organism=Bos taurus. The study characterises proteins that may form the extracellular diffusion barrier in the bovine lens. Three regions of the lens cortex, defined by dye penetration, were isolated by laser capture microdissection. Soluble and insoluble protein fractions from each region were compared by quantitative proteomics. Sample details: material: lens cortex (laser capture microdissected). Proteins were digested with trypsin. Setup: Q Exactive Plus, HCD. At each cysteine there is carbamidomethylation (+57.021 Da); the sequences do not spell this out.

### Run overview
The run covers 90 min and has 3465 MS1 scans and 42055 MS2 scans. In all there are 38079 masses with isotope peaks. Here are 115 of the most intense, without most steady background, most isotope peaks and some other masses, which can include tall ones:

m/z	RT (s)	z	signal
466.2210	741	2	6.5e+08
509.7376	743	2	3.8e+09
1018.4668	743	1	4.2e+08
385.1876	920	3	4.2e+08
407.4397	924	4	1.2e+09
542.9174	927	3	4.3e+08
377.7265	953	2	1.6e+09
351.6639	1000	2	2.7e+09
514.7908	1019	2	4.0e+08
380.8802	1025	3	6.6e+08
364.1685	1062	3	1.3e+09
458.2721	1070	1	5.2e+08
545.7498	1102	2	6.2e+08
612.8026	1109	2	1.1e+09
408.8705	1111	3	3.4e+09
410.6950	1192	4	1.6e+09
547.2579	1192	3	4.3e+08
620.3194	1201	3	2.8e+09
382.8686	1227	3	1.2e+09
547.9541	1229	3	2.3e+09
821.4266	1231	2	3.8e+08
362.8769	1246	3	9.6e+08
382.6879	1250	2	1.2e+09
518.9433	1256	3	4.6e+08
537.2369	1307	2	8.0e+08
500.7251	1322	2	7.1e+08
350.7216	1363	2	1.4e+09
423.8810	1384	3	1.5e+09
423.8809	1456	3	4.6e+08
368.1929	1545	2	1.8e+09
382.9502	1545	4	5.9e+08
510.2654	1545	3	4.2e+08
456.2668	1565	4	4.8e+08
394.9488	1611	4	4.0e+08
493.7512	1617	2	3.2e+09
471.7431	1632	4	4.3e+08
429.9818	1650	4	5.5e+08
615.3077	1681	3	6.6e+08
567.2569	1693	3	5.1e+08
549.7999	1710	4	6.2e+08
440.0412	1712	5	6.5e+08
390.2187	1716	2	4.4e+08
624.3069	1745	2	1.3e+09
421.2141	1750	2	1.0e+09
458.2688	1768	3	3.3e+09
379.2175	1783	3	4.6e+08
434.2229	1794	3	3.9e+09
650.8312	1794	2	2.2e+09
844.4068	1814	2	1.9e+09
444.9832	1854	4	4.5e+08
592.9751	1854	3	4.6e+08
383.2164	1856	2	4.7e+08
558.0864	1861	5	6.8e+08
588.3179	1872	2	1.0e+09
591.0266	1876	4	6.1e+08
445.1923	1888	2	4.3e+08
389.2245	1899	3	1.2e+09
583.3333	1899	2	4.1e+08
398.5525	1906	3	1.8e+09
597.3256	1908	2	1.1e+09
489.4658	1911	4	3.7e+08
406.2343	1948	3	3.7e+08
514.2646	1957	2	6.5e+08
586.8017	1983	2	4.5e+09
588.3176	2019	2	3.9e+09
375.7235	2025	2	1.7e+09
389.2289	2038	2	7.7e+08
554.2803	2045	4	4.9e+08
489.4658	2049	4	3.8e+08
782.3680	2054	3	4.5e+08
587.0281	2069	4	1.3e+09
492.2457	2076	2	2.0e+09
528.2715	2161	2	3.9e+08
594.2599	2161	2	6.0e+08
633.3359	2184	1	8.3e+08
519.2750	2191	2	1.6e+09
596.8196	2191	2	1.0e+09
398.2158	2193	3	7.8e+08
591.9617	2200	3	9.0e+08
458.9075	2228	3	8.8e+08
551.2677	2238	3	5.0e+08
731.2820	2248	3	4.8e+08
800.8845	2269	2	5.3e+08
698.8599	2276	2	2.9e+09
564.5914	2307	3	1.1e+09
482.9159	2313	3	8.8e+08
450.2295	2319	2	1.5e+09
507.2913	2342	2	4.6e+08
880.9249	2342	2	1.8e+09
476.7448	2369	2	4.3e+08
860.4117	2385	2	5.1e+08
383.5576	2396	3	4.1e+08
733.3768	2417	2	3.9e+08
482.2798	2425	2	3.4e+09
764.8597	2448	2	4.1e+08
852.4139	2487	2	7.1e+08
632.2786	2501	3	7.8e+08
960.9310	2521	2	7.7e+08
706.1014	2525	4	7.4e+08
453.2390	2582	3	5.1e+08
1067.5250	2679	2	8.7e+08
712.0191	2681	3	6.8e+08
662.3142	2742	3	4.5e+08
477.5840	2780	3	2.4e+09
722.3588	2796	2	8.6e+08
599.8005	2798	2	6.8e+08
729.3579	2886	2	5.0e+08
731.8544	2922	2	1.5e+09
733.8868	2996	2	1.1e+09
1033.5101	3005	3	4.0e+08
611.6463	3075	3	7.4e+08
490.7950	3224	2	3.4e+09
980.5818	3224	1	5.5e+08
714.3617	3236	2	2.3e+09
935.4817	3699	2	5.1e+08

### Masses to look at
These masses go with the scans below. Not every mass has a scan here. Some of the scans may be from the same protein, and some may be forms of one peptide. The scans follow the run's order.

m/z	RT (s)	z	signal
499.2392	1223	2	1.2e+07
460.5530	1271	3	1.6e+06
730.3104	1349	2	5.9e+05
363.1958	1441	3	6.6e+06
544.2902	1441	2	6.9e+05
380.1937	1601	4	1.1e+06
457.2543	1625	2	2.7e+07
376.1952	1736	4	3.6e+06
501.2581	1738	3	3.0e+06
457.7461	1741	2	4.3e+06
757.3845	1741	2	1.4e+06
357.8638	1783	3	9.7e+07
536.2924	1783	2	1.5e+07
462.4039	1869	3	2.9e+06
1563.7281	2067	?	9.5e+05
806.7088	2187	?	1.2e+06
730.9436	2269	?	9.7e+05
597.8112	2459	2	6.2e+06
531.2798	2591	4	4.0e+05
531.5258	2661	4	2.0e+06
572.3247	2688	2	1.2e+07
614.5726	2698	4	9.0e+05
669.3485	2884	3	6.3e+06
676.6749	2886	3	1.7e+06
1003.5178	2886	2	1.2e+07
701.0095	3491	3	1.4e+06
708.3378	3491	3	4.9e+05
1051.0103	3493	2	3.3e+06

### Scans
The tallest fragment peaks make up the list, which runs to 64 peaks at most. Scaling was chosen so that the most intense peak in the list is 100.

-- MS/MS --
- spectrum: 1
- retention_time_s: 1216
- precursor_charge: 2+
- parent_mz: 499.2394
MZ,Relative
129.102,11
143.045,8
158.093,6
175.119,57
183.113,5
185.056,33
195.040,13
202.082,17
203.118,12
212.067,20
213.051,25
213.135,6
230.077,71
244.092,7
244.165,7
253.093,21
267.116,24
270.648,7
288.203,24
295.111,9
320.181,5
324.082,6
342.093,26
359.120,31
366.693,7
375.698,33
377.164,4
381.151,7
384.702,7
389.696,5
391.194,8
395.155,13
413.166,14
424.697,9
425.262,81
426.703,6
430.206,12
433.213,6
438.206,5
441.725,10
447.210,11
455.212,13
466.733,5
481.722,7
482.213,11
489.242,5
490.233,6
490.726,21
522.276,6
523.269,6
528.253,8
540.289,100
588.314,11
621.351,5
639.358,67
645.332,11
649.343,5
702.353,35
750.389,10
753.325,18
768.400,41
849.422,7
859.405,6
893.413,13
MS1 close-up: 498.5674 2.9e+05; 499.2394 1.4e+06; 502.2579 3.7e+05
Ranked matches:
1. DNEVDHIR (99%)
From: Lengsin (LGSN, F1MZE0)
Peaks accounted for: y(4) (540.289), y(3) (425.262), b(2) (230.077), y(5) (639.358), y(1) (175.119), y(6) (768.400), y(6)-18^2+ (375.698), b(3) (359.120), b(3)-17 (342.093), b(2)-17 (213.051), y(2) (288.203), prec-17^2+ (490.726), internal-DH (253.093), b(2)-18 (212.067), a(2) (202.082), y(6)-18 (750.389), y(7)^2+ (441.725), internal-NE (244.092), y(6)^2+ (384.702), y(4)^2+ (270.648), prec-18^2+ (490.233), y(1)-17 (158.093), y(4)-18 (522.276), y(7)-17^2+ (433.213), y(5)-18 (621.351), y(5)^2+ (320.181)

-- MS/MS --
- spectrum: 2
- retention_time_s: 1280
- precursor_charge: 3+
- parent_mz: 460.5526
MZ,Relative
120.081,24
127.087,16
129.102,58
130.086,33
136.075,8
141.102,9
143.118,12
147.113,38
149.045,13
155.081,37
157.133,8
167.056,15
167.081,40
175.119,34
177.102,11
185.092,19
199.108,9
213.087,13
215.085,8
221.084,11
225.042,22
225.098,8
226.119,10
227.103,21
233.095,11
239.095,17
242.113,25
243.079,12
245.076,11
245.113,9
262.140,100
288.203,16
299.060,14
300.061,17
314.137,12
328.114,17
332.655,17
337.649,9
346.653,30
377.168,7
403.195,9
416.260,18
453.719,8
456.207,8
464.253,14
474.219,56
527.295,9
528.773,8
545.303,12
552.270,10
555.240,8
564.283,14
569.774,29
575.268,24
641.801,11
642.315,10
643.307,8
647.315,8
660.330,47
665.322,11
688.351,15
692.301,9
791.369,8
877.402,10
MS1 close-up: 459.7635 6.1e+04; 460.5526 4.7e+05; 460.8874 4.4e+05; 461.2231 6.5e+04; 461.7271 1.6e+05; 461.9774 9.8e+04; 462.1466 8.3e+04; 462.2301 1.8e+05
Ranked matches:
1. PGSPESHLTPDDK (99%)
From: Lengsin (LGSN, F1MZE0)
Peaks accounted for: y(2) (262.140), y(1)-18 (129.102), y(4) (474.219), internal-SP-18 (167.081), y(1) (147.113), b(2) (155.081), y(1)-17 (130.086), b(7)^2+ (346.653), y(10)^2+ (569.774), b(3) (242.113), y(5) (575.268), internal-PE (227.103), internal-SP (185.092), internal-PDD (328.114), a(2) (127.087), y(6) (688.351), internal-PD (213.087), internal-SPE (314.137), internal-PESHLT (665.322), y(12)^2+ (641.801), internal-TP (199.108), b(7) (692.301), y(2)-17 (245.113), b(7)-18^2+ (337.649), b(8)^2+ (403.195), internal-SH (225.098), b(9)^2+ (453.719), y(4)-18 (456.207), b(6) (555.240), y(3) (377.168)

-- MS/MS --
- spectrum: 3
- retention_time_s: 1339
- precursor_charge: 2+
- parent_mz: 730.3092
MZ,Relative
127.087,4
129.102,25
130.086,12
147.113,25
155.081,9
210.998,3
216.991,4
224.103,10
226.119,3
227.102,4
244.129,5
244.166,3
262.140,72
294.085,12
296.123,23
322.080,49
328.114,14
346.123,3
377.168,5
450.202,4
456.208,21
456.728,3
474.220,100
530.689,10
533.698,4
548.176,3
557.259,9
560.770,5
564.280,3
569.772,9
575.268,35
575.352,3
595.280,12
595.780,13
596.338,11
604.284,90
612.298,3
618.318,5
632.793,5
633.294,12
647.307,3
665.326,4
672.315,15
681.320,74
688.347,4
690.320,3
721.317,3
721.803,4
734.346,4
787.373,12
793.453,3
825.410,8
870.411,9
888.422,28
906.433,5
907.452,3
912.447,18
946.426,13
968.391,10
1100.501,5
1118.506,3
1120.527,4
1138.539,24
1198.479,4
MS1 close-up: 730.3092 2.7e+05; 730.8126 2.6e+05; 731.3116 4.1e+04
Against scan 2, the neutral mass is about 79.97 Da heavier. The peaks in common include that scan's b(2), y(1), y(2), y(3), y(4), y(5), y(6) and y(10)^2+. Shifted by that mass: scan 2's b(3) to 322.080.
Ranked matches:
1. PGS(ph)PESHLTPDDK (99%)
From: Lengsin (LGSN, F1MZE0)
Peaks accounted for: y(4) (474.220), y(11)-98^2+ (604.284), prec-98^2+ (681.320), y(2) (262.140), b(3) (322.080), y(5) (575.268), b(9)-98 (888.422), y(1) (147.113), y(1)-18 (129.102), y(10) (1138.539), y(4)-18 (456.208), y(8) (912.447), internal-PDD (328.114), b(8)-98 (787.373), y(1)-17 (130.086), a(3) (294.085), b(3)-98 (224.103), b(9)-18 (968.391), y(10)^2+ (569.772), b(2) (155.081), y(5)-18 (557.259), y(7) (825.410), y(12)-98^2+ (632.793), b(11)-98 (1100.501), y(3) (377.168), y(10)-18^2+ (560.770), y(2)-18 (244.129), b(11) (1198.479), y(6) (688.347), prec-17^2+ (721.803), y(10)-18 (1120.527), internal-PE (227.102), internal-PESHLT (665.326), a(2) (127.087), b(5)-98 (450.202), internal-PESHL (564.280), y(8)^2+ (456.728), b(5) (548.176)

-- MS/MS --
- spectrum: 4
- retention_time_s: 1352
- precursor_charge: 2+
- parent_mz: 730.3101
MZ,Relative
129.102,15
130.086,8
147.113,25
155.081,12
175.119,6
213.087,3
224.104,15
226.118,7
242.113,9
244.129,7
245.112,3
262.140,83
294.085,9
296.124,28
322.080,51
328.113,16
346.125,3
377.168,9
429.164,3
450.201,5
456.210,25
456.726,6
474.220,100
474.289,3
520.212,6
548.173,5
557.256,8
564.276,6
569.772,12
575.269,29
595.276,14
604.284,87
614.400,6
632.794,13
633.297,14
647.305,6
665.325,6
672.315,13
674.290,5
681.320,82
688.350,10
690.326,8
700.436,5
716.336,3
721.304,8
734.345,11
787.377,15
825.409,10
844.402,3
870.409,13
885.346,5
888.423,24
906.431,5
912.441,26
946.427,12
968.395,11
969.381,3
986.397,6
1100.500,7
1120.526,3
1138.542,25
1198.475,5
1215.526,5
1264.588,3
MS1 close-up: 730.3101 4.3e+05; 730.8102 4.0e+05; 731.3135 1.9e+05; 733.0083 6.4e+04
The same precursor as scan 3 and at about the same time. The peaks in common include that scan's y(4), y(5), y(6), y(7), y(8), y(8)^2+, y(10) and y(10)^2+.
Ranked matches:
1. PGS(ph)PESHLTPDDK (99%)
From: Lengsin (LGSN, F1MZE0)
Peaks accounted for: y(4) (474.220), y(11)-98^2+ (604.284), y(2) (262.140), prec-98^2+ (681.320), b(3) (322.080), y(5) (575.269), y(8) (912.441), y(10) (1138.542), y(1) (147.113), y(4)-18 (456.210), b(9)-98 (888.423), internal-PDD (328.113), y(1)-18 (129.102), b(8)-98 (787.377), b(3)-98 (224.104), y(12)-98^2+ 13C (633.297), y(12)-98^2+ (632.794), y(10)^2+ (569.772), b(2) (155.081), b(9)-18 (968.395), y(6) (688.350), y(7) (825.409), y(3) (377.168), a(3) (294.085), y(1)-17 (130.086), y(5)-18 (557.256), prec-18^2+ (721.304), y(2)-18 (244.129), b(11)-98 (1100.500), internal-PESHL (564.276), internal-PESHLT (665.325), b(9) (986.397), y(8)^2+ (456.726), b(11) (1198.475), b(12)-98 (1215.526), b(8) (885.346), b(7)-98 (674.290), b(5) (548.173), b(5)-98 (450.201), internal-PD (213.087), y(2)-17 (245.112), y(10)-18 (1120.526), internal-TPDD (429.164), y(12)-98 (1264.588)

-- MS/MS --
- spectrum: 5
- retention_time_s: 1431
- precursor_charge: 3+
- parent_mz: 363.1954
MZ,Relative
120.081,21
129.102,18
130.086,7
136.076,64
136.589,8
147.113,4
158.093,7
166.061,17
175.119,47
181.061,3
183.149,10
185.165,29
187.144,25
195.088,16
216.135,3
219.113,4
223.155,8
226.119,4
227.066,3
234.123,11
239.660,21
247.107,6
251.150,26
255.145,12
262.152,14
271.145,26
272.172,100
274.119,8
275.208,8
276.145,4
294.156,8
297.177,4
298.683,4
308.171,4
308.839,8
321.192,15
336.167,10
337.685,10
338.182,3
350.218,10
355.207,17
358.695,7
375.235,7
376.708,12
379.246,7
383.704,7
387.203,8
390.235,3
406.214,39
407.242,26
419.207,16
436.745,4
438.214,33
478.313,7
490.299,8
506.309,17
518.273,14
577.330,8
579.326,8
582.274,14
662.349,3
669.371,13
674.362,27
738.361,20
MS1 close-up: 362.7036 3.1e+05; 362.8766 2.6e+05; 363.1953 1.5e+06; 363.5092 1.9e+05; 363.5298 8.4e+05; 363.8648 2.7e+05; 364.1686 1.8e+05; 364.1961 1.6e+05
Ranked matches:
1. VIHGVYM(ox)PR (99%)
From: Lengsin (LGSN, F1MZE0)
Peaks accounted for: y(2) (272.172), imm Y (136.076), y(1) (175.119), y(7)-64^2+ (406.214), y(7)^2+ (438.214), a(2) (185.165), y(6)-64 (674.362), internal-IH (251.150), b(4) (407.242), y(6) (738.361), b(5) (506.309), y(3)-64 (355.207), y(3) (419.207), internal-HG (195.088), y(4)-64 (518.273), y(4) (582.274), b(6) (669.371), y(2)-17 (255.145), b(3) (350.218), internal-HGV (294.156), internal-IH-28 (223.155), y(2)^2+ (136.589), y(1)-17 (158.093), a(4) (379.246), a(5) (478.313), internal-IHG (308.171)

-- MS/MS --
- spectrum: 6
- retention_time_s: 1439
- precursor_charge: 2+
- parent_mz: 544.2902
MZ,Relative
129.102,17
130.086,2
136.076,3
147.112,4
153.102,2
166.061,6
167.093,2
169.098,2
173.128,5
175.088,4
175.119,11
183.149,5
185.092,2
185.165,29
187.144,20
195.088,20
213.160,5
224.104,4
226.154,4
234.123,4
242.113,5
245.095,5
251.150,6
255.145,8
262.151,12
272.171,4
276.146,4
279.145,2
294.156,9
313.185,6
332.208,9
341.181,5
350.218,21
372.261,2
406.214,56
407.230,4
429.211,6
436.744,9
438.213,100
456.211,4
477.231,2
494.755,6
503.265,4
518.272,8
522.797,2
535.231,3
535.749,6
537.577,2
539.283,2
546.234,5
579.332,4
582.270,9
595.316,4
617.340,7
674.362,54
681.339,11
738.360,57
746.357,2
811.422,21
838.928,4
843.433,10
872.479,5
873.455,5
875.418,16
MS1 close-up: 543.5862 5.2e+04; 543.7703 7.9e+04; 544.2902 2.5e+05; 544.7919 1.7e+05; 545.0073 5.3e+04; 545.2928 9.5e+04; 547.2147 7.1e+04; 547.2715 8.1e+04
Same neutral mass as scan 5, at another charge and at about the same time. The peaks in common include scan 5's b(3), y(1), y(2), y(4), y(6) and y(7)^2+.
Ranked matches:
1. VIHGVYM(ox)PR (99%)
From: Lengsin (LGSN, F1MZE0)
Peaks accounted for: y(7)^2+ (438.213), y(6) (738.360), y(7)-64^2+ (406.214), y(6)-64 (674.362), a(2) (185.165), b(3) (350.218), y(7)-64 (811.422), internal-HG (195.088), y(7) (875.418), y(1) (175.119), y(5) (681.339), y(4) (582.270), b(3)-18 (332.208), internal-HGV (294.156), y(4)-64 (518.272), y(2)-17 (255.145), y(5)-64 (617.340), y(8)^2+ (494.755), internal-IH (251.150), internal-M(ox)P (245.095), b(2) (213.160), y(2) (272.171), imm Y (136.076), internal-HG-28 (167.093)

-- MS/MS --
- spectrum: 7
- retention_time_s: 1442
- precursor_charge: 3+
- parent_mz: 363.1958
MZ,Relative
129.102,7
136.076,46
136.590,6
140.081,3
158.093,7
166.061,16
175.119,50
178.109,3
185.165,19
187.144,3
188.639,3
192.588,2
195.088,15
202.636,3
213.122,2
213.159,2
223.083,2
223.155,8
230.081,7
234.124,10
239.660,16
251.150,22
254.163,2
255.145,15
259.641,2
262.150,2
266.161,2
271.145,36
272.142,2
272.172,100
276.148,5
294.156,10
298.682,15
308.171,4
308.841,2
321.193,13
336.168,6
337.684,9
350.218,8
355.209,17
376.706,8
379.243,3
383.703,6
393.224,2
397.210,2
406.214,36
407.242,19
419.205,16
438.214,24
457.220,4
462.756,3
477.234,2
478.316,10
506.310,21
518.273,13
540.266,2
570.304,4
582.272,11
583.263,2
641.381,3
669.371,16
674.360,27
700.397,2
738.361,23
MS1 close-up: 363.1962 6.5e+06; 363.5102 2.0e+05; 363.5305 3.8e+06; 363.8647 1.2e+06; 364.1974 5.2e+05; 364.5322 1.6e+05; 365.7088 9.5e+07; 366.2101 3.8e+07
The same neutral mass as scan 6, at another charge and at about the same time. Shared peaks include scan 6's b(2), b(3), y(1), y(2), y(4), y(6) and y(7)^2+.
Ranked matches:
1. VIHGVYM(ox)PR (99%)
From: Lengsin (LGSN, F1MZE0)
Peaks accounted for: y(2) (272.172), y(1) (175.119), imm Y (136.076), y(7)-64^2+ (406.214), y(6)-64 (674.360), y(7)^2+ (438.214), y(6) (738.361), internal-IH (251.150), b(5) (506.310), b(4) (407.242), a(2) (185.165), y(3)-64 (355.209), y(3) (419.205), b(6) (669.371), internal-HG (195.088), y(2)-17 (255.145), y(4)-64 (518.273), y(4) (582.272), internal-HGV (294.156), a(5) (478.316), b(3) (350.218), internal-IH-28 (223.155), y(1)-17 (158.093), y(2)^2+ (136.590), internal-IHG (308.171), internal-HGVY (457.220), a(4) (379.243), a(6) (641.381), b(2) (213.159), y(2)-18 (254.163)

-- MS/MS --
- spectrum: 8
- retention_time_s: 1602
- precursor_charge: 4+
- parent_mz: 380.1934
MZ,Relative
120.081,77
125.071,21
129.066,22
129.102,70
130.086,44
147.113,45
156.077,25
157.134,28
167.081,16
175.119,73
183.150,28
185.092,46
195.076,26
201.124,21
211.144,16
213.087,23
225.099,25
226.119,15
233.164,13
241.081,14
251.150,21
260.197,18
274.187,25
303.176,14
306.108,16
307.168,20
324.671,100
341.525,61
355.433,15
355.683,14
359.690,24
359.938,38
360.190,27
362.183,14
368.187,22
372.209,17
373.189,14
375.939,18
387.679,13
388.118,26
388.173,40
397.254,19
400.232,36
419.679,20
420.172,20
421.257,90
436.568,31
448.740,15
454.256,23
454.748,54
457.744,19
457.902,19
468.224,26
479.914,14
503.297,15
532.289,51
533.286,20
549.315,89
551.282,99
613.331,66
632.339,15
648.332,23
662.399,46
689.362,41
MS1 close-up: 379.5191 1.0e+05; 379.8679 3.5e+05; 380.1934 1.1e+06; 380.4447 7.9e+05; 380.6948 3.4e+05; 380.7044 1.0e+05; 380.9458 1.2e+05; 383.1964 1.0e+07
Ranked matches:
1. QEM(ox)AKN(deam)HLQFVR (75%)
2. Q(deam)EM(ox)AKNHLQFVR (20%)
The fragments leave the site open.
From: Lengsin (LGSN, F1MZE0)
Peaks accounted for under the best match: y(3) (421.257), y(4) (549.315), imm F (120.081), y(1) (175.119), y(4)-17 (532.289), y(5) (662.399), y(6)^2+ (400.232), b(3)-17 (388.118), y(2) (274.187), b(7)-17^2+ (420.172), b(7)-18^2+ (419.679), y(7)^2+ (457.744), prec-17^4+ (375.939), b(2)-17 (241.081)

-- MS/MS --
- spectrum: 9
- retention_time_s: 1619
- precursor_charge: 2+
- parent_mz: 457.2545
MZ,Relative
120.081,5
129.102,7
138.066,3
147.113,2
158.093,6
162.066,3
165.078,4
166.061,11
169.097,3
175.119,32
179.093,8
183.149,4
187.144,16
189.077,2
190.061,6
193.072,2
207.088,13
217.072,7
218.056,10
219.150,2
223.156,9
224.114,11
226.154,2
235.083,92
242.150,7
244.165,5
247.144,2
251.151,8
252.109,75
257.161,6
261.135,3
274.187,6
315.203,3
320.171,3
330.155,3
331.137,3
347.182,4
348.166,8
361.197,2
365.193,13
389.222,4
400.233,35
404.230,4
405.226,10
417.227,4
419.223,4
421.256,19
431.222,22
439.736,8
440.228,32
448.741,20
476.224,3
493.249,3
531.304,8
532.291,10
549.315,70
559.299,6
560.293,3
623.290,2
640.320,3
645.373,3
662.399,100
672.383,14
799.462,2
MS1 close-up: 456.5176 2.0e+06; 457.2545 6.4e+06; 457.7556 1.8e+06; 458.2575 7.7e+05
Ranked matches:
1. NHLQFVR (99%)
From: Lengsin (LGSN, F1MZE0)
Peaks accounted for: y(5) (662.399), b(2)-17 (235.083), b(2) (252.109), y(4) (549.315), y(6)^2+ (400.233), y(1) (175.119), prec-17^2+ (448.741), y(3) (421.256), b(3) (365.193), a(2) (224.114), y(4)-17 (532.291), internal-HL-28 (223.156), internal-HL (251.151), b(3)-17 (348.166), y(4)-18 (531.304), internal-LQ (242.150), y(2)-17 (257.161), y(1)-17 (158.093), y(2) (274.187), imm F (120.081), b(3)-18 (347.182), y(3)-17 (404.230), b(4)-17 (476.224), y(5)-17 (645.373), b(4) (493.249), b(5) (640.320), b(5)-17 (623.290), internal-FV-28 (219.150), y(6) (799.462), internal-FV (247.144)

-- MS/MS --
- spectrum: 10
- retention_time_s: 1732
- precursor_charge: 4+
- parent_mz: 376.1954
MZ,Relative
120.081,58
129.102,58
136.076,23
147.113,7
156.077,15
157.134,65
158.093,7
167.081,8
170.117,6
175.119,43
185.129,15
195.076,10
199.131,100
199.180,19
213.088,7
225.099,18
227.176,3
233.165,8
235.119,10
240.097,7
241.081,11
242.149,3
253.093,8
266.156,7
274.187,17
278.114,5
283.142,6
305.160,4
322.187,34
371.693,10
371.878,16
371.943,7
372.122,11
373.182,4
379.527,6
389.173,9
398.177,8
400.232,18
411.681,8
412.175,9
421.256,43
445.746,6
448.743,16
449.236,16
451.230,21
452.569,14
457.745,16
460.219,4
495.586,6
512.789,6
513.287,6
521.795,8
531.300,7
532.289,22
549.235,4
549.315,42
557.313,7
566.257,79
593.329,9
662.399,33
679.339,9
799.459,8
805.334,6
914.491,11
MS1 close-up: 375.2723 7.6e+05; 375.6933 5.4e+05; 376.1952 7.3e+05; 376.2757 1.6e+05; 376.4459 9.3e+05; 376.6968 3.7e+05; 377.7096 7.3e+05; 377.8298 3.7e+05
Relative to scan 9, this peptide measures about 588.26 Da heavier. Recurring here: that scan's y(1), y(2), y(3), y(4), y(5), y(6) and y(6)^2+.
Ranked matches:
1. QEMAKN(deam)HLQFVR (99%)
From: Lengsin (LGSN, F1MZE0)
Peaks accounted for: imm F (120.081), y(1) (175.119), y(3) (421.256), y(4) (549.315), y(5) (662.399), y(4)-17 (532.289), y(6)^2+ (400.232), y(2) (274.187), y(9)^3+ (371.878), y(7)-17^2+ (449.236), y(7)^2+ (457.745), b(2)-17 (241.081), b(3)-17 (372.122), y(7) (914.491), prec-18^4+ (371.693), b(7)-17^2+ (412.175), y(8)^2+ (521.795), y(6) (799.459), b(7)-18^2+ (411.681), y(1)-17 (158.093), b(2)-18 (240.097), prec-17^4+ (371.943), y(9)^2+ (557.313)

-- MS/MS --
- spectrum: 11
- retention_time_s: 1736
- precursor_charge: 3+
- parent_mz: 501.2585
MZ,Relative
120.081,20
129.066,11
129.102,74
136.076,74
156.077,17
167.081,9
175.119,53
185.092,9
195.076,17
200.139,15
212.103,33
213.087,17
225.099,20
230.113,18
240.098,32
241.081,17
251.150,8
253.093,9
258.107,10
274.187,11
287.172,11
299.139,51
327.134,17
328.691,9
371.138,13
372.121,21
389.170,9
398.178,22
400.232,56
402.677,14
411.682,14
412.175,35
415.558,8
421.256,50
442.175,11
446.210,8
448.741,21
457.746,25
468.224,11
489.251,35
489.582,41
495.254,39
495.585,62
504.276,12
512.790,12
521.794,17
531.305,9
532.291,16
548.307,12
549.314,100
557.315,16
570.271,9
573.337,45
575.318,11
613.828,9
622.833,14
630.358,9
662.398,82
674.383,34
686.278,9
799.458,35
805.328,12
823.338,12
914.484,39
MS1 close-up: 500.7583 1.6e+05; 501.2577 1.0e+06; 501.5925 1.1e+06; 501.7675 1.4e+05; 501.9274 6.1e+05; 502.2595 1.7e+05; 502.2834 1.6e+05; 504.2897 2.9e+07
Same neutral mass as scan 10, in a different charge state and at about the same time. The peaks in common include that scan's y(4), y(5), y(6), y(6)^2+, y(7), y(7)^2+, y(8)^2+ and y(9)^2+.
Ranked matches:
1. QEMAKN(deam)HLQFVR (99%)
From: Lengsin (LGSN, F1MZE0)
Peaks accounted for: y(4) (549.314), y(5) (662.398), prec-17^3+ (495.585), y(6)^2+ (400.232), y(1) (175.119), y(3) (421.256), y(7) (914.484), prec-18^3+ (495.254), b(7)-17^2+ (412.175), y(6) (799.458), b(2)-18 (240.098), y(7)^2+ (457.746), b(3)-17 (372.121), internal-N(deam)H-28 (225.099), imm F (120.081), a(2) (230.113), y(8)^2+ (521.794), b(2)-17 (241.081), y(4)-17 (532.291), y(9)^2+ (557.315), internal-AK (200.139), y(10)^2+ (622.833), b(7)-18^2+ (411.682), b(3)-18 (371.138), b(7)-17 (823.338), b(8)-18^2+ (468.224), y(2) (274.187), b(4)-18 (442.175), b(2) (258.107), y(4)-18 (531.305), b(5)-18 (570.271), internal-N(deam)H (253.093), b(6)-17 (686.278), y(10)^3+ (415.558), internal-MAKN(deam) (446.210), internal-HL (251.150)

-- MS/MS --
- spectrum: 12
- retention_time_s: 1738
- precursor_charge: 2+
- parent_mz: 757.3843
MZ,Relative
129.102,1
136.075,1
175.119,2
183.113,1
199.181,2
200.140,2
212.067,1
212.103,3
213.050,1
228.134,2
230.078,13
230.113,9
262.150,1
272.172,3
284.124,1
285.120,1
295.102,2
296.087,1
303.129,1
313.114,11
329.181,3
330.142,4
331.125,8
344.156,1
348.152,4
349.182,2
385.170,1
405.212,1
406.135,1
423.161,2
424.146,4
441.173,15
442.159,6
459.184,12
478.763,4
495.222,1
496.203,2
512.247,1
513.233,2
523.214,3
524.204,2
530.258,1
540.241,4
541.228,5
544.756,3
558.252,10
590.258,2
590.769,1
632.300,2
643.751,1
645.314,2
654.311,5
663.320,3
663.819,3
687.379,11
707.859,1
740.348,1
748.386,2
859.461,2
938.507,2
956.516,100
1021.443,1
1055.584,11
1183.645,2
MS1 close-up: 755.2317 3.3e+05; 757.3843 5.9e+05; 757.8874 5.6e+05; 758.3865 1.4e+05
Ranked matches:
1. DNTQVPTAPQLSSR (99%)
From: Lengsin (LGSN, F1MZE0)
Peaks accounted for: y(9) (956.516), b(4)-18 (441.173), b(2) (230.078), b(4) (459.184), b(3)-18 (313.114), y(10) (1055.584), y(6) (687.379), b(5) (558.252), internal-TQ (230.113), b(3) (331.125), b(4)-17 (442.159), b(5)-17 (541.228), b(5)-18 (540.241), y(9)^2+ (478.763), internal-TQ-18 (212.103), internal-TQV (329.181), internal-QV-28 (200.140), y(1) (175.119), y(9)-18 (938.507), internal-QV (228.134), y(8) (859.461), y(11) (1183.645), prec-18^2+ (748.386), y(3) (349.182), a(3) (303.129), a(5) (530.258), b(2)-18 (212.067), b(2)-17 (213.050), y(2) (262.150), internal-NTQ (344.156)

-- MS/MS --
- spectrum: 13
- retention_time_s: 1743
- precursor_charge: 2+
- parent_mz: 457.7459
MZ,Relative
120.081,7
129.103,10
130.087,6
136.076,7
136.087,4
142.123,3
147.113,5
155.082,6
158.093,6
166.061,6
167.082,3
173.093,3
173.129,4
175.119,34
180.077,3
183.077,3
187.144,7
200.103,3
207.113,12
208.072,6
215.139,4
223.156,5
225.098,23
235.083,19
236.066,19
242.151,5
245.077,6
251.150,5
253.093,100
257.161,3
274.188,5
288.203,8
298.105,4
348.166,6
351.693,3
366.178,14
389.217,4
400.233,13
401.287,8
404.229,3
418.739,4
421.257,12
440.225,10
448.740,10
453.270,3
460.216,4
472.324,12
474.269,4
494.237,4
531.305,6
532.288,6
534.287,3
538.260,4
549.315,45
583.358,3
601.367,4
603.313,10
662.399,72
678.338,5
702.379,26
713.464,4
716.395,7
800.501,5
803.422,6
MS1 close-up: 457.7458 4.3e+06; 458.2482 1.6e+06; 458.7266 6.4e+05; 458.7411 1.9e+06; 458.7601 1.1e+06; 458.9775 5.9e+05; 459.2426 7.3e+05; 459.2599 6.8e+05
Relative to scan 9, this peptide measures about 0.98 Da heavier. Shared peaks include that scan's y(1), y(2), y(3), y(4), y(5) and y(6)^2+. Shifted by that mass: scan 9's b(2) to 253.093, b(3) to 366.178, b(4) to 494.237.
Ranked matches:
1. N(deam)HLQFVR (99%)
From: Lengsin (LGSN, F1MZE0)
Peaks accounted for: b(2) (253.093), y(5) (662.399), y(4) (549.315), y(1) (175.119), a(2) (225.098), b(2)-18 (235.083), b(2)-17 (236.066), b(3) (366.178), y(6)^2+ (400.233), y(3) (421.257), prec-18^2+ (448.740), imm F (120.081), y(1)-17 (158.093), y(4)-18 (531.305), b(3)-18 (348.166), y(4)-17 (532.288), internal-HL (251.150), y(2) (274.188), internal-LQ (242.151), internal-HL-28 (223.156), b(4) (494.237), internal-LQF (389.217), y(3)-17 (404.229), y(2)-17 (257.161)

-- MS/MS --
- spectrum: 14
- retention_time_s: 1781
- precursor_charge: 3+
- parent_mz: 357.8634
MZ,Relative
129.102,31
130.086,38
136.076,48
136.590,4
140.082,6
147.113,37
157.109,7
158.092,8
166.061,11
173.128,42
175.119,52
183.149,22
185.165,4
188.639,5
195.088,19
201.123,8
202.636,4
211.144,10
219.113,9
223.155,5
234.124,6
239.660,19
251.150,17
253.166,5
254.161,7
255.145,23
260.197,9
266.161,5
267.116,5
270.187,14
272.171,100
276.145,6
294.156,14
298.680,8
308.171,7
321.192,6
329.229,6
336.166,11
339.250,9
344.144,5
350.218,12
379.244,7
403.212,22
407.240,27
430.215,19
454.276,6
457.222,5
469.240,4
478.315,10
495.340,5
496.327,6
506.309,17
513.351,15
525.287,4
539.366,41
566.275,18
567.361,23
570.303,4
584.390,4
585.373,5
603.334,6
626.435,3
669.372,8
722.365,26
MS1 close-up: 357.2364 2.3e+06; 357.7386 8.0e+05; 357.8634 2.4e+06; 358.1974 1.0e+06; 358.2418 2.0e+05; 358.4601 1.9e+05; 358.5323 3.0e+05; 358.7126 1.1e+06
Against scan 5, this peptide measures about 16.00 Da lighter. The peaks in common include scan 5's b(3), b(4), b(5), b(6), y(1), y(2) and y(2)^2+. Shifted by that mass, divided by the ion's charge: that scan's y(3) to 403.212, y(4) to 566.275, y(6) to 722.365, y(7)^2+ to 430.215.
Ranked matches:
1. VIHGVYMPR (99%)
From: Lengsin (LGSN, F1MZE0)
Peaks accounted for: y(2) (272.171), y(1) (175.119), imm Y (136.076), b(4) (407.240), y(6) (722.365), y(2)-17 (255.145), y(3) (403.212), y(7)^2+ (430.215), internal-HG (195.088), y(4) (566.275), b(5) (506.309), internal-IH (251.150), internal-HGV (294.156), b(3) (350.218), a(5) (478.315), b(6) (669.372), y(1)-17 (158.092), y(2)-18 (254.161), y(1)-18 (157.109), a(4) (379.244), internal-IHG (308.171), internal-HGVY (457.222), internal-IH-28 (223.155), a(2) (185.165), y(2)^2+ (136.590)

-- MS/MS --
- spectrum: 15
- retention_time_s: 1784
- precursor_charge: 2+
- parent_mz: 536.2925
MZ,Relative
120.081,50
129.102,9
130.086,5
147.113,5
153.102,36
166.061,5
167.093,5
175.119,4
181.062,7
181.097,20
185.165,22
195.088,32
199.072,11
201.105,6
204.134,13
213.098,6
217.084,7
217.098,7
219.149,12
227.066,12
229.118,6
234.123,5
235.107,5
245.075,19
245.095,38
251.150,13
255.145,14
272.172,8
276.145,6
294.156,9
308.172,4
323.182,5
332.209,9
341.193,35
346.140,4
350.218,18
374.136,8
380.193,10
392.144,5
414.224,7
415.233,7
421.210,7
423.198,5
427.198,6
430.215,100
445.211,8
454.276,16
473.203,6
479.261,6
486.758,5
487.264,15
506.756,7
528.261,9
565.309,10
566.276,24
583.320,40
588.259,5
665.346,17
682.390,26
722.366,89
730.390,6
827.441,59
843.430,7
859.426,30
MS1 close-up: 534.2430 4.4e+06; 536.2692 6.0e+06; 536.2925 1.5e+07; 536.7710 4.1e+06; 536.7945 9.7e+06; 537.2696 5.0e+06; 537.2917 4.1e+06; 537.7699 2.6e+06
The same neutral mass as scan 14, in a different charge state and at about the same time. Shared peaks include scan 14's b(3), y(1), y(2), y(4), y(6) and y(7)^2+.
Ranked matches:
1. VIHGVYMPR (99%)
From: Lengsin (LGSN, F1MZE0)
Peaks accounted for: y(7)^2+ (430.215), y(6) (722.366), y(7) (859.426), y(4) (566.276), a(2) (185.165), b(3) (350.218), y(5) (665.346), y(2)-17 (255.145), internal-HGV (294.156), b(3)-18 (332.209), y(2) (272.172), y(8)^2+ (486.758), y(1) (175.119), internal-IHG (308.172)

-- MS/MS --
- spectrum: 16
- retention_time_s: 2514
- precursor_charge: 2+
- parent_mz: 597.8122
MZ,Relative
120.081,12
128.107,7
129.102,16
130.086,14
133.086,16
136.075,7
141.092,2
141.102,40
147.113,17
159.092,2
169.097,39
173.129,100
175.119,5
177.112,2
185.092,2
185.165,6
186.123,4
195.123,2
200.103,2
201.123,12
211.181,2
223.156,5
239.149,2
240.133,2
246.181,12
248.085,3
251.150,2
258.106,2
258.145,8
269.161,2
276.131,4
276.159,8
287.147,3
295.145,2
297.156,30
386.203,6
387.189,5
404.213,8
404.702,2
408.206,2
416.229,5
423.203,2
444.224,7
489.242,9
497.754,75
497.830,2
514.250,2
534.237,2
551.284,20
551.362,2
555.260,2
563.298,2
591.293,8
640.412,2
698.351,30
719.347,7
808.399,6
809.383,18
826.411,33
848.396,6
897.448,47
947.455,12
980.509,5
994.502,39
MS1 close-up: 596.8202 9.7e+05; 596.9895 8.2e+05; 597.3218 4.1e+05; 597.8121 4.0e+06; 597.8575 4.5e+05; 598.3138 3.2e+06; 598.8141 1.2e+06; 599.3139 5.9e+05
Ranked matches:
1. SIPAQFFQEK (99%)
From: Lengsin (LGSN, F1MZE0)
Peaks accounted for: a(2) (173.129), y(8)^2+ (497.754), y(7) (897.448), internal-PA-28 (141.102), y(8) (994.502), internal-PA (169.097), y(6) (826.411), y(5) (698.351), internal-PAQ (297.156), y(4) (551.284), y(6)-17 (809.383), y(1) (147.113), y(1)-18 (129.102), y(1)-17 (130.086), b(2) (201.123), imm F (120.081), y(8)-17^2+ (489.242), y(2)-18 (258.145), y(2) (276.159), internal-PAQFF (591.293), y(3) (404.213), internal-PAQFFQ (719.347), internal-PAQF (444.224), y(6)-18 (808.399), y(3)-18 (386.203), y(3)-17 (387.189), internal-QFF (423.203), y(6)-18^2+ (404.702), internal-AQ (200.103), internal-FF (295.145)

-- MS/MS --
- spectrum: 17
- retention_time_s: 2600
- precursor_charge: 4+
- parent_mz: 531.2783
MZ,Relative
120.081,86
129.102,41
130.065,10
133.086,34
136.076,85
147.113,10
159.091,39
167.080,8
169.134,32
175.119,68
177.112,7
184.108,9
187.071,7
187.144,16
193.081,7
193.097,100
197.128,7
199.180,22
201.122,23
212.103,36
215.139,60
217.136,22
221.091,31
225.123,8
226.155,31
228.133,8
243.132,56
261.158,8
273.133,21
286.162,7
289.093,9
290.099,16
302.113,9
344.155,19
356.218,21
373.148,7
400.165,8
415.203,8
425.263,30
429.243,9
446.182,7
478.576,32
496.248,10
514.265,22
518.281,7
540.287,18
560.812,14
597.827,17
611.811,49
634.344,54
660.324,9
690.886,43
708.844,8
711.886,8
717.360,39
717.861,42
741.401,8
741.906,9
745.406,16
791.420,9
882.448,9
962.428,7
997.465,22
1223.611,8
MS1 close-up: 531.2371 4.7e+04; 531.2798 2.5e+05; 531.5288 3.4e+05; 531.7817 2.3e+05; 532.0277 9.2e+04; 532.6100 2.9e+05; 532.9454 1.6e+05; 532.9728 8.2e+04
Relative to scan 1, the neutral mass is about 1124.62 Da heavier. Shared peaks include scan 1's y(1), y(3) and y(4).
Ranked matches:
1. GYLELIPNPKDNEVDHIR (90%)
From: Lengsin (LGSN, F1MZE0)
Peaks accounted for: a(2) (193.097), imm Y (136.076), y(1) (175.119), y(10)^2+ (611.811), y(12)^2+ 13C (717.861), y(12)^2+ (717.360), y(12)^3+ (478.576), b(2) (221.091), y(3) (425.263), y(8) (997.465), internal-LEL (356.218), y(4) (540.287), y(11)-17^2+ (660.324), y(7) (882.448), y(12)-17^2+ (708.844), b(11)-17 (1223.611)

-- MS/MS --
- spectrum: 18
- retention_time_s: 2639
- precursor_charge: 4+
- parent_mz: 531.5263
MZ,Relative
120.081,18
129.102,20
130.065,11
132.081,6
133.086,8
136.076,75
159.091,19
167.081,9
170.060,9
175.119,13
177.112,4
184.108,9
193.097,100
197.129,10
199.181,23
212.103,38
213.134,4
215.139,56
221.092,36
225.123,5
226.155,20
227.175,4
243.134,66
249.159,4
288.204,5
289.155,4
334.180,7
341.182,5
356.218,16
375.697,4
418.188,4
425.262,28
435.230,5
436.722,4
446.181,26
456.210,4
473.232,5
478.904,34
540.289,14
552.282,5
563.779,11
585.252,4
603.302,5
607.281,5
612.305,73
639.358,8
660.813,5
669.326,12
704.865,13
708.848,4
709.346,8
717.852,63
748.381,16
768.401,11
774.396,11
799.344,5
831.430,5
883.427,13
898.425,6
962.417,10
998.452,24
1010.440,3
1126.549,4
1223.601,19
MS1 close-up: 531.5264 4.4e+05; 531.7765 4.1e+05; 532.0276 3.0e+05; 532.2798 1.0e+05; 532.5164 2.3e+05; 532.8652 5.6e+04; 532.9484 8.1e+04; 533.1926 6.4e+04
Against scan 17, this peptide measures about 0.99 Da heavier. Recurring here: that scan's b(2), y(1), y(3) and y(4). Moved by the same mass, divided by the ion's charge: scan 17's y(7) to 883.427, y(8) to 998.452, y(10)^2+ to 612.305, y(12)^2+ to 717.852, y(12)^3+ to 478.904.
Ranked matches:
1. GYLELIPNPKDN(deam)EVDHIR (99%)
From: Lengsin (LGSN, F1MZE0)
Peaks accounted for: a(2) (193.097), imm Y (136.076), y(10)^2+ (612.305), internal-LE (243.134), y(12)^2+ (717.852), internal-LE-28 (215.139), internal-PN (212.103), b(2) (221.092), y(12)^3+ (478.904), y(3) (425.262), y(8) (998.452), internal-LI-28 (199.181), internal-PK (226.155), y(10) (1223.601), internal-LEL (356.218), y(4) (540.289), y(1) (175.119), y(7) (883.427), y(11)^2+ (669.326), y(6) (768.401), y(13)^2+ (774.396), y(9)^2+ (563.779), internal-PN-28 (184.108), y(12)-17^2+ (709.346), y(5) (639.358), b(3) (334.180), internal-PKD (341.182), y(11)-17^2+ (660.813), y(10)-18^2+ (603.302), internal-PNPKD (552.282), y(2) (288.204), internal-LE-18 (225.123), internal-LI (227.175), y(12)-18^2+ (708.848), y(9) (1126.549), internal-PKDN(deam) (456.210), internal-PKDN(deam)E (585.252), y(6)-18^2+ (375.697), y(3)^2+ (213.134)

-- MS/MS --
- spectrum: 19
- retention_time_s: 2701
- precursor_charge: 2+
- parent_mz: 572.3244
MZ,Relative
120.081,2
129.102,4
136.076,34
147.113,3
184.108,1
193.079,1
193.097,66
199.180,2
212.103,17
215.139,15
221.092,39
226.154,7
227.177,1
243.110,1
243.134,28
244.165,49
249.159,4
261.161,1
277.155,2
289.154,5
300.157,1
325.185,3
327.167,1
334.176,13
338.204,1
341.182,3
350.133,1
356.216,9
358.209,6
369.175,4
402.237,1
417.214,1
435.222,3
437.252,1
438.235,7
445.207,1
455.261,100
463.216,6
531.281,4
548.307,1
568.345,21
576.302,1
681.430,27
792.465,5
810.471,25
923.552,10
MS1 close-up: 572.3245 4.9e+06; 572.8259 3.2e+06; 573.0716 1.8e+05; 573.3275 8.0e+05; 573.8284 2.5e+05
Relative to scan 18, the neutral mass is about 979.44 Da lighter. Recurring here: that scan's b(2) and b(3). Moved by the same mass: that scan's y(9) to 147.113 (y(1) here), y(10) to 244.165 (y(2) here).
Ranked matches:
1. GYLELIPNPK (99%)
From: Lengsin (LGSN, F1MZE0)
Peaks accounted for: y(4) (455.261), a(2) (193.097), y(2) (244.165), b(2) (221.092), imm Y (136.076), internal-LE (243.134), y(6) (681.430), y(7) (810.471), y(5) (568.345), internal-PN (212.103), internal-LE-28 (215.139), b(3) (334.176), y(8) (923.552), internal-LEL (356.216), y(2)-18 (226.154), y(4)-17 (438.235), y(3) (358.209), b(4) (463.216), y(7)-18 (792.465), internal-YL-28 (249.159), y(1)-18 (129.102), y(1) (147.113), y(3)-17 (341.182), a(4) (435.222), internal-IPN (325.185), internal-LI-28 (199.180), internal-YL (277.155), b(5) (576.302), internal-PN-28 (184.108), b(4)-18 (445.207), a(5) (548.307), internal-LI (227.177), y(4)-18 (437.252)

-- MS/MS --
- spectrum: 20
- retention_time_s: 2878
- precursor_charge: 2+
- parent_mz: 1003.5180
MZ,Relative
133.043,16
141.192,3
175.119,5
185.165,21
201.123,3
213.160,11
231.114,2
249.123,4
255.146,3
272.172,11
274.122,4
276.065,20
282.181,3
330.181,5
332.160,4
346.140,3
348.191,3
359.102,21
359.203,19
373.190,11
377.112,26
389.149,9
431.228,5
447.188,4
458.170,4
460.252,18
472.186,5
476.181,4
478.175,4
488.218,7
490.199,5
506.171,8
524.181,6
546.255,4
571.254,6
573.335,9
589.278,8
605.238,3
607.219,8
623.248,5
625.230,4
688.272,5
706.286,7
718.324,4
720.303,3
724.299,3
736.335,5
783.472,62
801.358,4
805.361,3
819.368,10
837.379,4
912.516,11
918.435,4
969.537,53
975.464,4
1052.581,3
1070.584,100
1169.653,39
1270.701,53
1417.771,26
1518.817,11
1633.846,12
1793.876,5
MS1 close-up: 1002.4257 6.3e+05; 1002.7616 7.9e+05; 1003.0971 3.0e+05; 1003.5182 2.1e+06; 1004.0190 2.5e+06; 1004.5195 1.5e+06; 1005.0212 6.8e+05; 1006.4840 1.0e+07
Ranked matches:
1. VICDTFTVTGEPLLTSPR (99%)
From: Lengsin (LGSN, F1MZE0)
Peaks accounted for: y(10) (1070.584), y(7) (783.472), y(12) (1270.701), y(9) (969.537), y(11) (1169.653), internal-CDT (377.112), y(13) (1417.771), a(2) (185.165), internal-CDT-18 (359.102), internal-CD (276.065), y(3) (359.203), y(4) (460.252), imm C(cam) (133.043), y(15) (1633.846), b(2) (213.160), y(2) (272.172), b(3) (373.190), y(8) (912.516), y(14) (1518.817), b(7)-18 (819.368), y(5) (573.335), internal-ICD (389.149), b(4) (488.218), b(5)-18 (571.254), internal-CDTF (524.181), y(16) (1793.876), y(1) (175.119), b(6) (736.335), internal-ICDT (490.199), internal-FTV-18 (330.181), internal-IC (274.122), b(6)-18 (718.324), b(8)-18 (918.435), internal-TF (249.123), b(7) (837.379), internal-TV (201.123), y(10)-18 (1052.581), y(2)-17 (255.146), internal-FTV (348.191), internal-TF-18 (231.114)

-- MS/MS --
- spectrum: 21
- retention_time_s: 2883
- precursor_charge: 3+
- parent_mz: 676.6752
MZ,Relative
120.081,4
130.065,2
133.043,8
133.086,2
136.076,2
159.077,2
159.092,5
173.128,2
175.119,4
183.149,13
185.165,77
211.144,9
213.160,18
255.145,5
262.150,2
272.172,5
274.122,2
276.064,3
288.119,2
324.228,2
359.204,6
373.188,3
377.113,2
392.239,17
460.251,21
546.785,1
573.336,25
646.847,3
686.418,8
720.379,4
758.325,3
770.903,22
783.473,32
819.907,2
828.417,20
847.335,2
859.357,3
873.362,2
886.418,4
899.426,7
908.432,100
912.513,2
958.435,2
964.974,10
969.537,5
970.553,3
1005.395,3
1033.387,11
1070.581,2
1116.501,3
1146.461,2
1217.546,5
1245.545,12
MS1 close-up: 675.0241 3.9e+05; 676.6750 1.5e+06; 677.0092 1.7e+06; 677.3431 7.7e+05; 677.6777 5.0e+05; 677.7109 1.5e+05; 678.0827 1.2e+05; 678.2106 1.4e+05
Ranked matches: no reliable match

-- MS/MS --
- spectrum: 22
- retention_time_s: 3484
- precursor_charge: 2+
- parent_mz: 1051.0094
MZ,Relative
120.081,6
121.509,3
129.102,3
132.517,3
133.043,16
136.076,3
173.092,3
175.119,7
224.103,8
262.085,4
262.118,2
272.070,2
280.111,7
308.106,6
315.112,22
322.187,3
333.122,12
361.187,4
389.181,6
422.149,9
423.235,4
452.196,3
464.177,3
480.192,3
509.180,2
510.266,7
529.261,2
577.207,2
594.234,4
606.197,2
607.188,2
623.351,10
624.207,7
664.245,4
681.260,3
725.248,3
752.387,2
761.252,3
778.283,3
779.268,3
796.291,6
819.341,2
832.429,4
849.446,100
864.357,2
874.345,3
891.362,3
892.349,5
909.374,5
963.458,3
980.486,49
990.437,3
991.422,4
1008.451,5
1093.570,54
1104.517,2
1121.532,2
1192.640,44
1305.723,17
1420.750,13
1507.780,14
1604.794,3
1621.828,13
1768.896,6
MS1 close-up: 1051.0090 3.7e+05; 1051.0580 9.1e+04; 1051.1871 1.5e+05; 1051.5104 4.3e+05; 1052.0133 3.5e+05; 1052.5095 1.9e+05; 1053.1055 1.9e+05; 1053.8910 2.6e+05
Ranked matches:
1. ATCFNSDIVLMPELSTFR (99%)
From: Lengsin (LGSN, F1MZE0)
Peaks accounted for: y(7) (849.446), y(9) (1093.570), y(8) (980.486), y(10) (1192.640), b(3)-18 (315.112), y(11) (1305.723), imm C(cam) (133.043), y(13) (1507.780), y(14) (1621.828), y(12) (1420.750), b(3) (333.122), y(5) (623.351), internal-CFN (422.149), y(4) (510.266), internal-CF-28 (280.111), y(1) (175.119), b(7) (796.291), internal-CF (308.106), imm F (120.081), y(15) (1768.896), b(8) (909.374), b(8)-17 (892.349), b(9) (1008.451), b(9)-17 (991.422), internal-TC (262.085), b(5) (594.234), b(6)-17 (664.245), y(3) (423.235), b(4) (480.192), a(4) (452.196), b(7)-18 (778.283), b(7)-17 (779.268), b(8)-18 (891.362), y(2) (322.187), b(9)-18 (990.437), internal-FNSD (464.177), y(14)-17 (1604.794), b(6) (681.260), b(2) (173.092), y(8)-17 (963.458), b(10) (1121.532), internal-FN (262.118), b(5)-17 (577.207), y(6) (752.387), internal-CFNS (509.180)

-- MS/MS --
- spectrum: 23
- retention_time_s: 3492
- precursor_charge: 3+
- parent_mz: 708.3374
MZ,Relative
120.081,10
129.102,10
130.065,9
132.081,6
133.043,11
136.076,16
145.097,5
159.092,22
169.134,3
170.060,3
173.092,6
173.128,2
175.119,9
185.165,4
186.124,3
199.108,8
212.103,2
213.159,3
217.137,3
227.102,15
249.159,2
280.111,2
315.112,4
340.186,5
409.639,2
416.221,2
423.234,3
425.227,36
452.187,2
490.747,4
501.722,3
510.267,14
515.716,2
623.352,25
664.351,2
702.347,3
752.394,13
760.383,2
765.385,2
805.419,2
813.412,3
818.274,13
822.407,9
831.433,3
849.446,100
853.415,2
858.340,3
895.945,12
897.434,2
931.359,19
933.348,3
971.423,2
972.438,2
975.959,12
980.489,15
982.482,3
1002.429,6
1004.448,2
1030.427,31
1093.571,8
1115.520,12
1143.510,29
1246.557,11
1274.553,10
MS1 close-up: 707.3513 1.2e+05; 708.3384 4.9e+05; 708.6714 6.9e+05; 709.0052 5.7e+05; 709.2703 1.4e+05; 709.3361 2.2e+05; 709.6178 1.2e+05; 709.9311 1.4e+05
Relative to scan 22, this peptide measures about 21.99 Da heavier. The peaks in common include scan 22's y(1), y(3), y(4), y(5), y(6), y(7), y(8) and y(9). Moved by the same mass: that scan's b(7) to 818.274, b(8) to 931.359, b(9) to 1030.427, b(10) to 1143.510.
Ranked matches:
1. ATCFNSDIVLMPELSTFR, carrying a sodium ion in place of a proton (+21.982 Da) at an undetermined site (90%)
From: Lengsin (LGSN, F1MZE0)
Peaks accounted for: y(7) (849.446), y(7)^2+ (425.227), b(9) (1030.427), b(10) (1143.510), y(5) (623.352), b(8) (931.359), internal-PE (227.102), y(8) (980.489), y(4) (510.267), y(6) (752.394), b(7) (818.274), y(15)^2+ (895.945), y(16)^2+ (975.959), a(10) (1115.520), imm C(cam) (133.043), a(11) (1246.557), imm F (120.081), b(11) (1274.553), y(14)^2+ (822.407), y(1) (175.119), y(9) (1093.571), internal-PE-28 (199.108), a(9) (1002.429), b(2) (173.092), a(2) (145.097), internal-PEL (340.186), internal-IV-28 (185.165), y(8)^2+ (490.747), b(3)-18 (315.112), y(3) (423.234), y(7)-18 (831.433), internal-IV (213.159), y(7)-18^2+ (416.221), y(13)^2+ (765.385)

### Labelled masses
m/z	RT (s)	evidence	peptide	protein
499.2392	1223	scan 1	DNEVDHIR	LGSN
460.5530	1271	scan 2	PGSPESHLTPDDK	LGSN
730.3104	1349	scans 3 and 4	PGS(ph)PESHLTPDDK	LGSN
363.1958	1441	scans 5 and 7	VIHGVYM(ox)PR	LGSN
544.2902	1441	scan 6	VIHGVYM(ox)PR	LGSN
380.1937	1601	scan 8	QEM(ox)AKN(deam)HLQFVR (site uncertain)	LGSN
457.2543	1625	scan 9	NHLQFVR	LGSN
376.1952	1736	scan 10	QEMAKN(deam)HLQFVR	LGSN
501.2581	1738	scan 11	QEMAKN(deam)HLQFVR	LGSN
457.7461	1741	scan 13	N(deam)HLQFVR	LGSN
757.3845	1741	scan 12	DNTQVPTAPQLSSR	LGSN
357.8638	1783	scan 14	VIHGVYMPR	LGSN
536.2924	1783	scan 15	VIHGVYMPR	LGSN
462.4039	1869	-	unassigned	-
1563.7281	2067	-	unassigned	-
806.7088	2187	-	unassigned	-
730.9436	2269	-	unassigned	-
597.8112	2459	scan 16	SIPAQFFQEK	LGSN
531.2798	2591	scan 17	GYLELIPNPKDNEVDHIR	LGSN
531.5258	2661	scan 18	GYLELIPNPKDN(deam)EVDHIR	LGSN
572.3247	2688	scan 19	GYLELIPNPK	LGSN
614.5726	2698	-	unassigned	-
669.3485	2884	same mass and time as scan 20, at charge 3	VICDTFTVTGEPLLTSPR	LGSN
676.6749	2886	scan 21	unassigned	-
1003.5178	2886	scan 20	VICDTFTVTGEPLLTSPR	LGSN
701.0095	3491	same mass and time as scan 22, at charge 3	ATCFNSDIVLMPELSTFR	LGSN
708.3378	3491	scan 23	ATCFNSDIVLMPELSTFR plus a sodium ion in place of a proton (+21.982 Da), site not determined	LGSN
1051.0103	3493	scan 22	ATCFNSDIVLMPELSTFR	LGSN

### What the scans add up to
- Scans 1, 2, 3, 4, 5, 6, 7, 8, 9, 10, 11, 12, 13, 14, 15, 16, 17, 18, 19, 20, 22 and 23: 11 peptides of Lengsin (LGSN, F1MZE0). These scans cover residues 75-87, 124-137, 143-154, 168-222 and 233-250 of its 574 residues.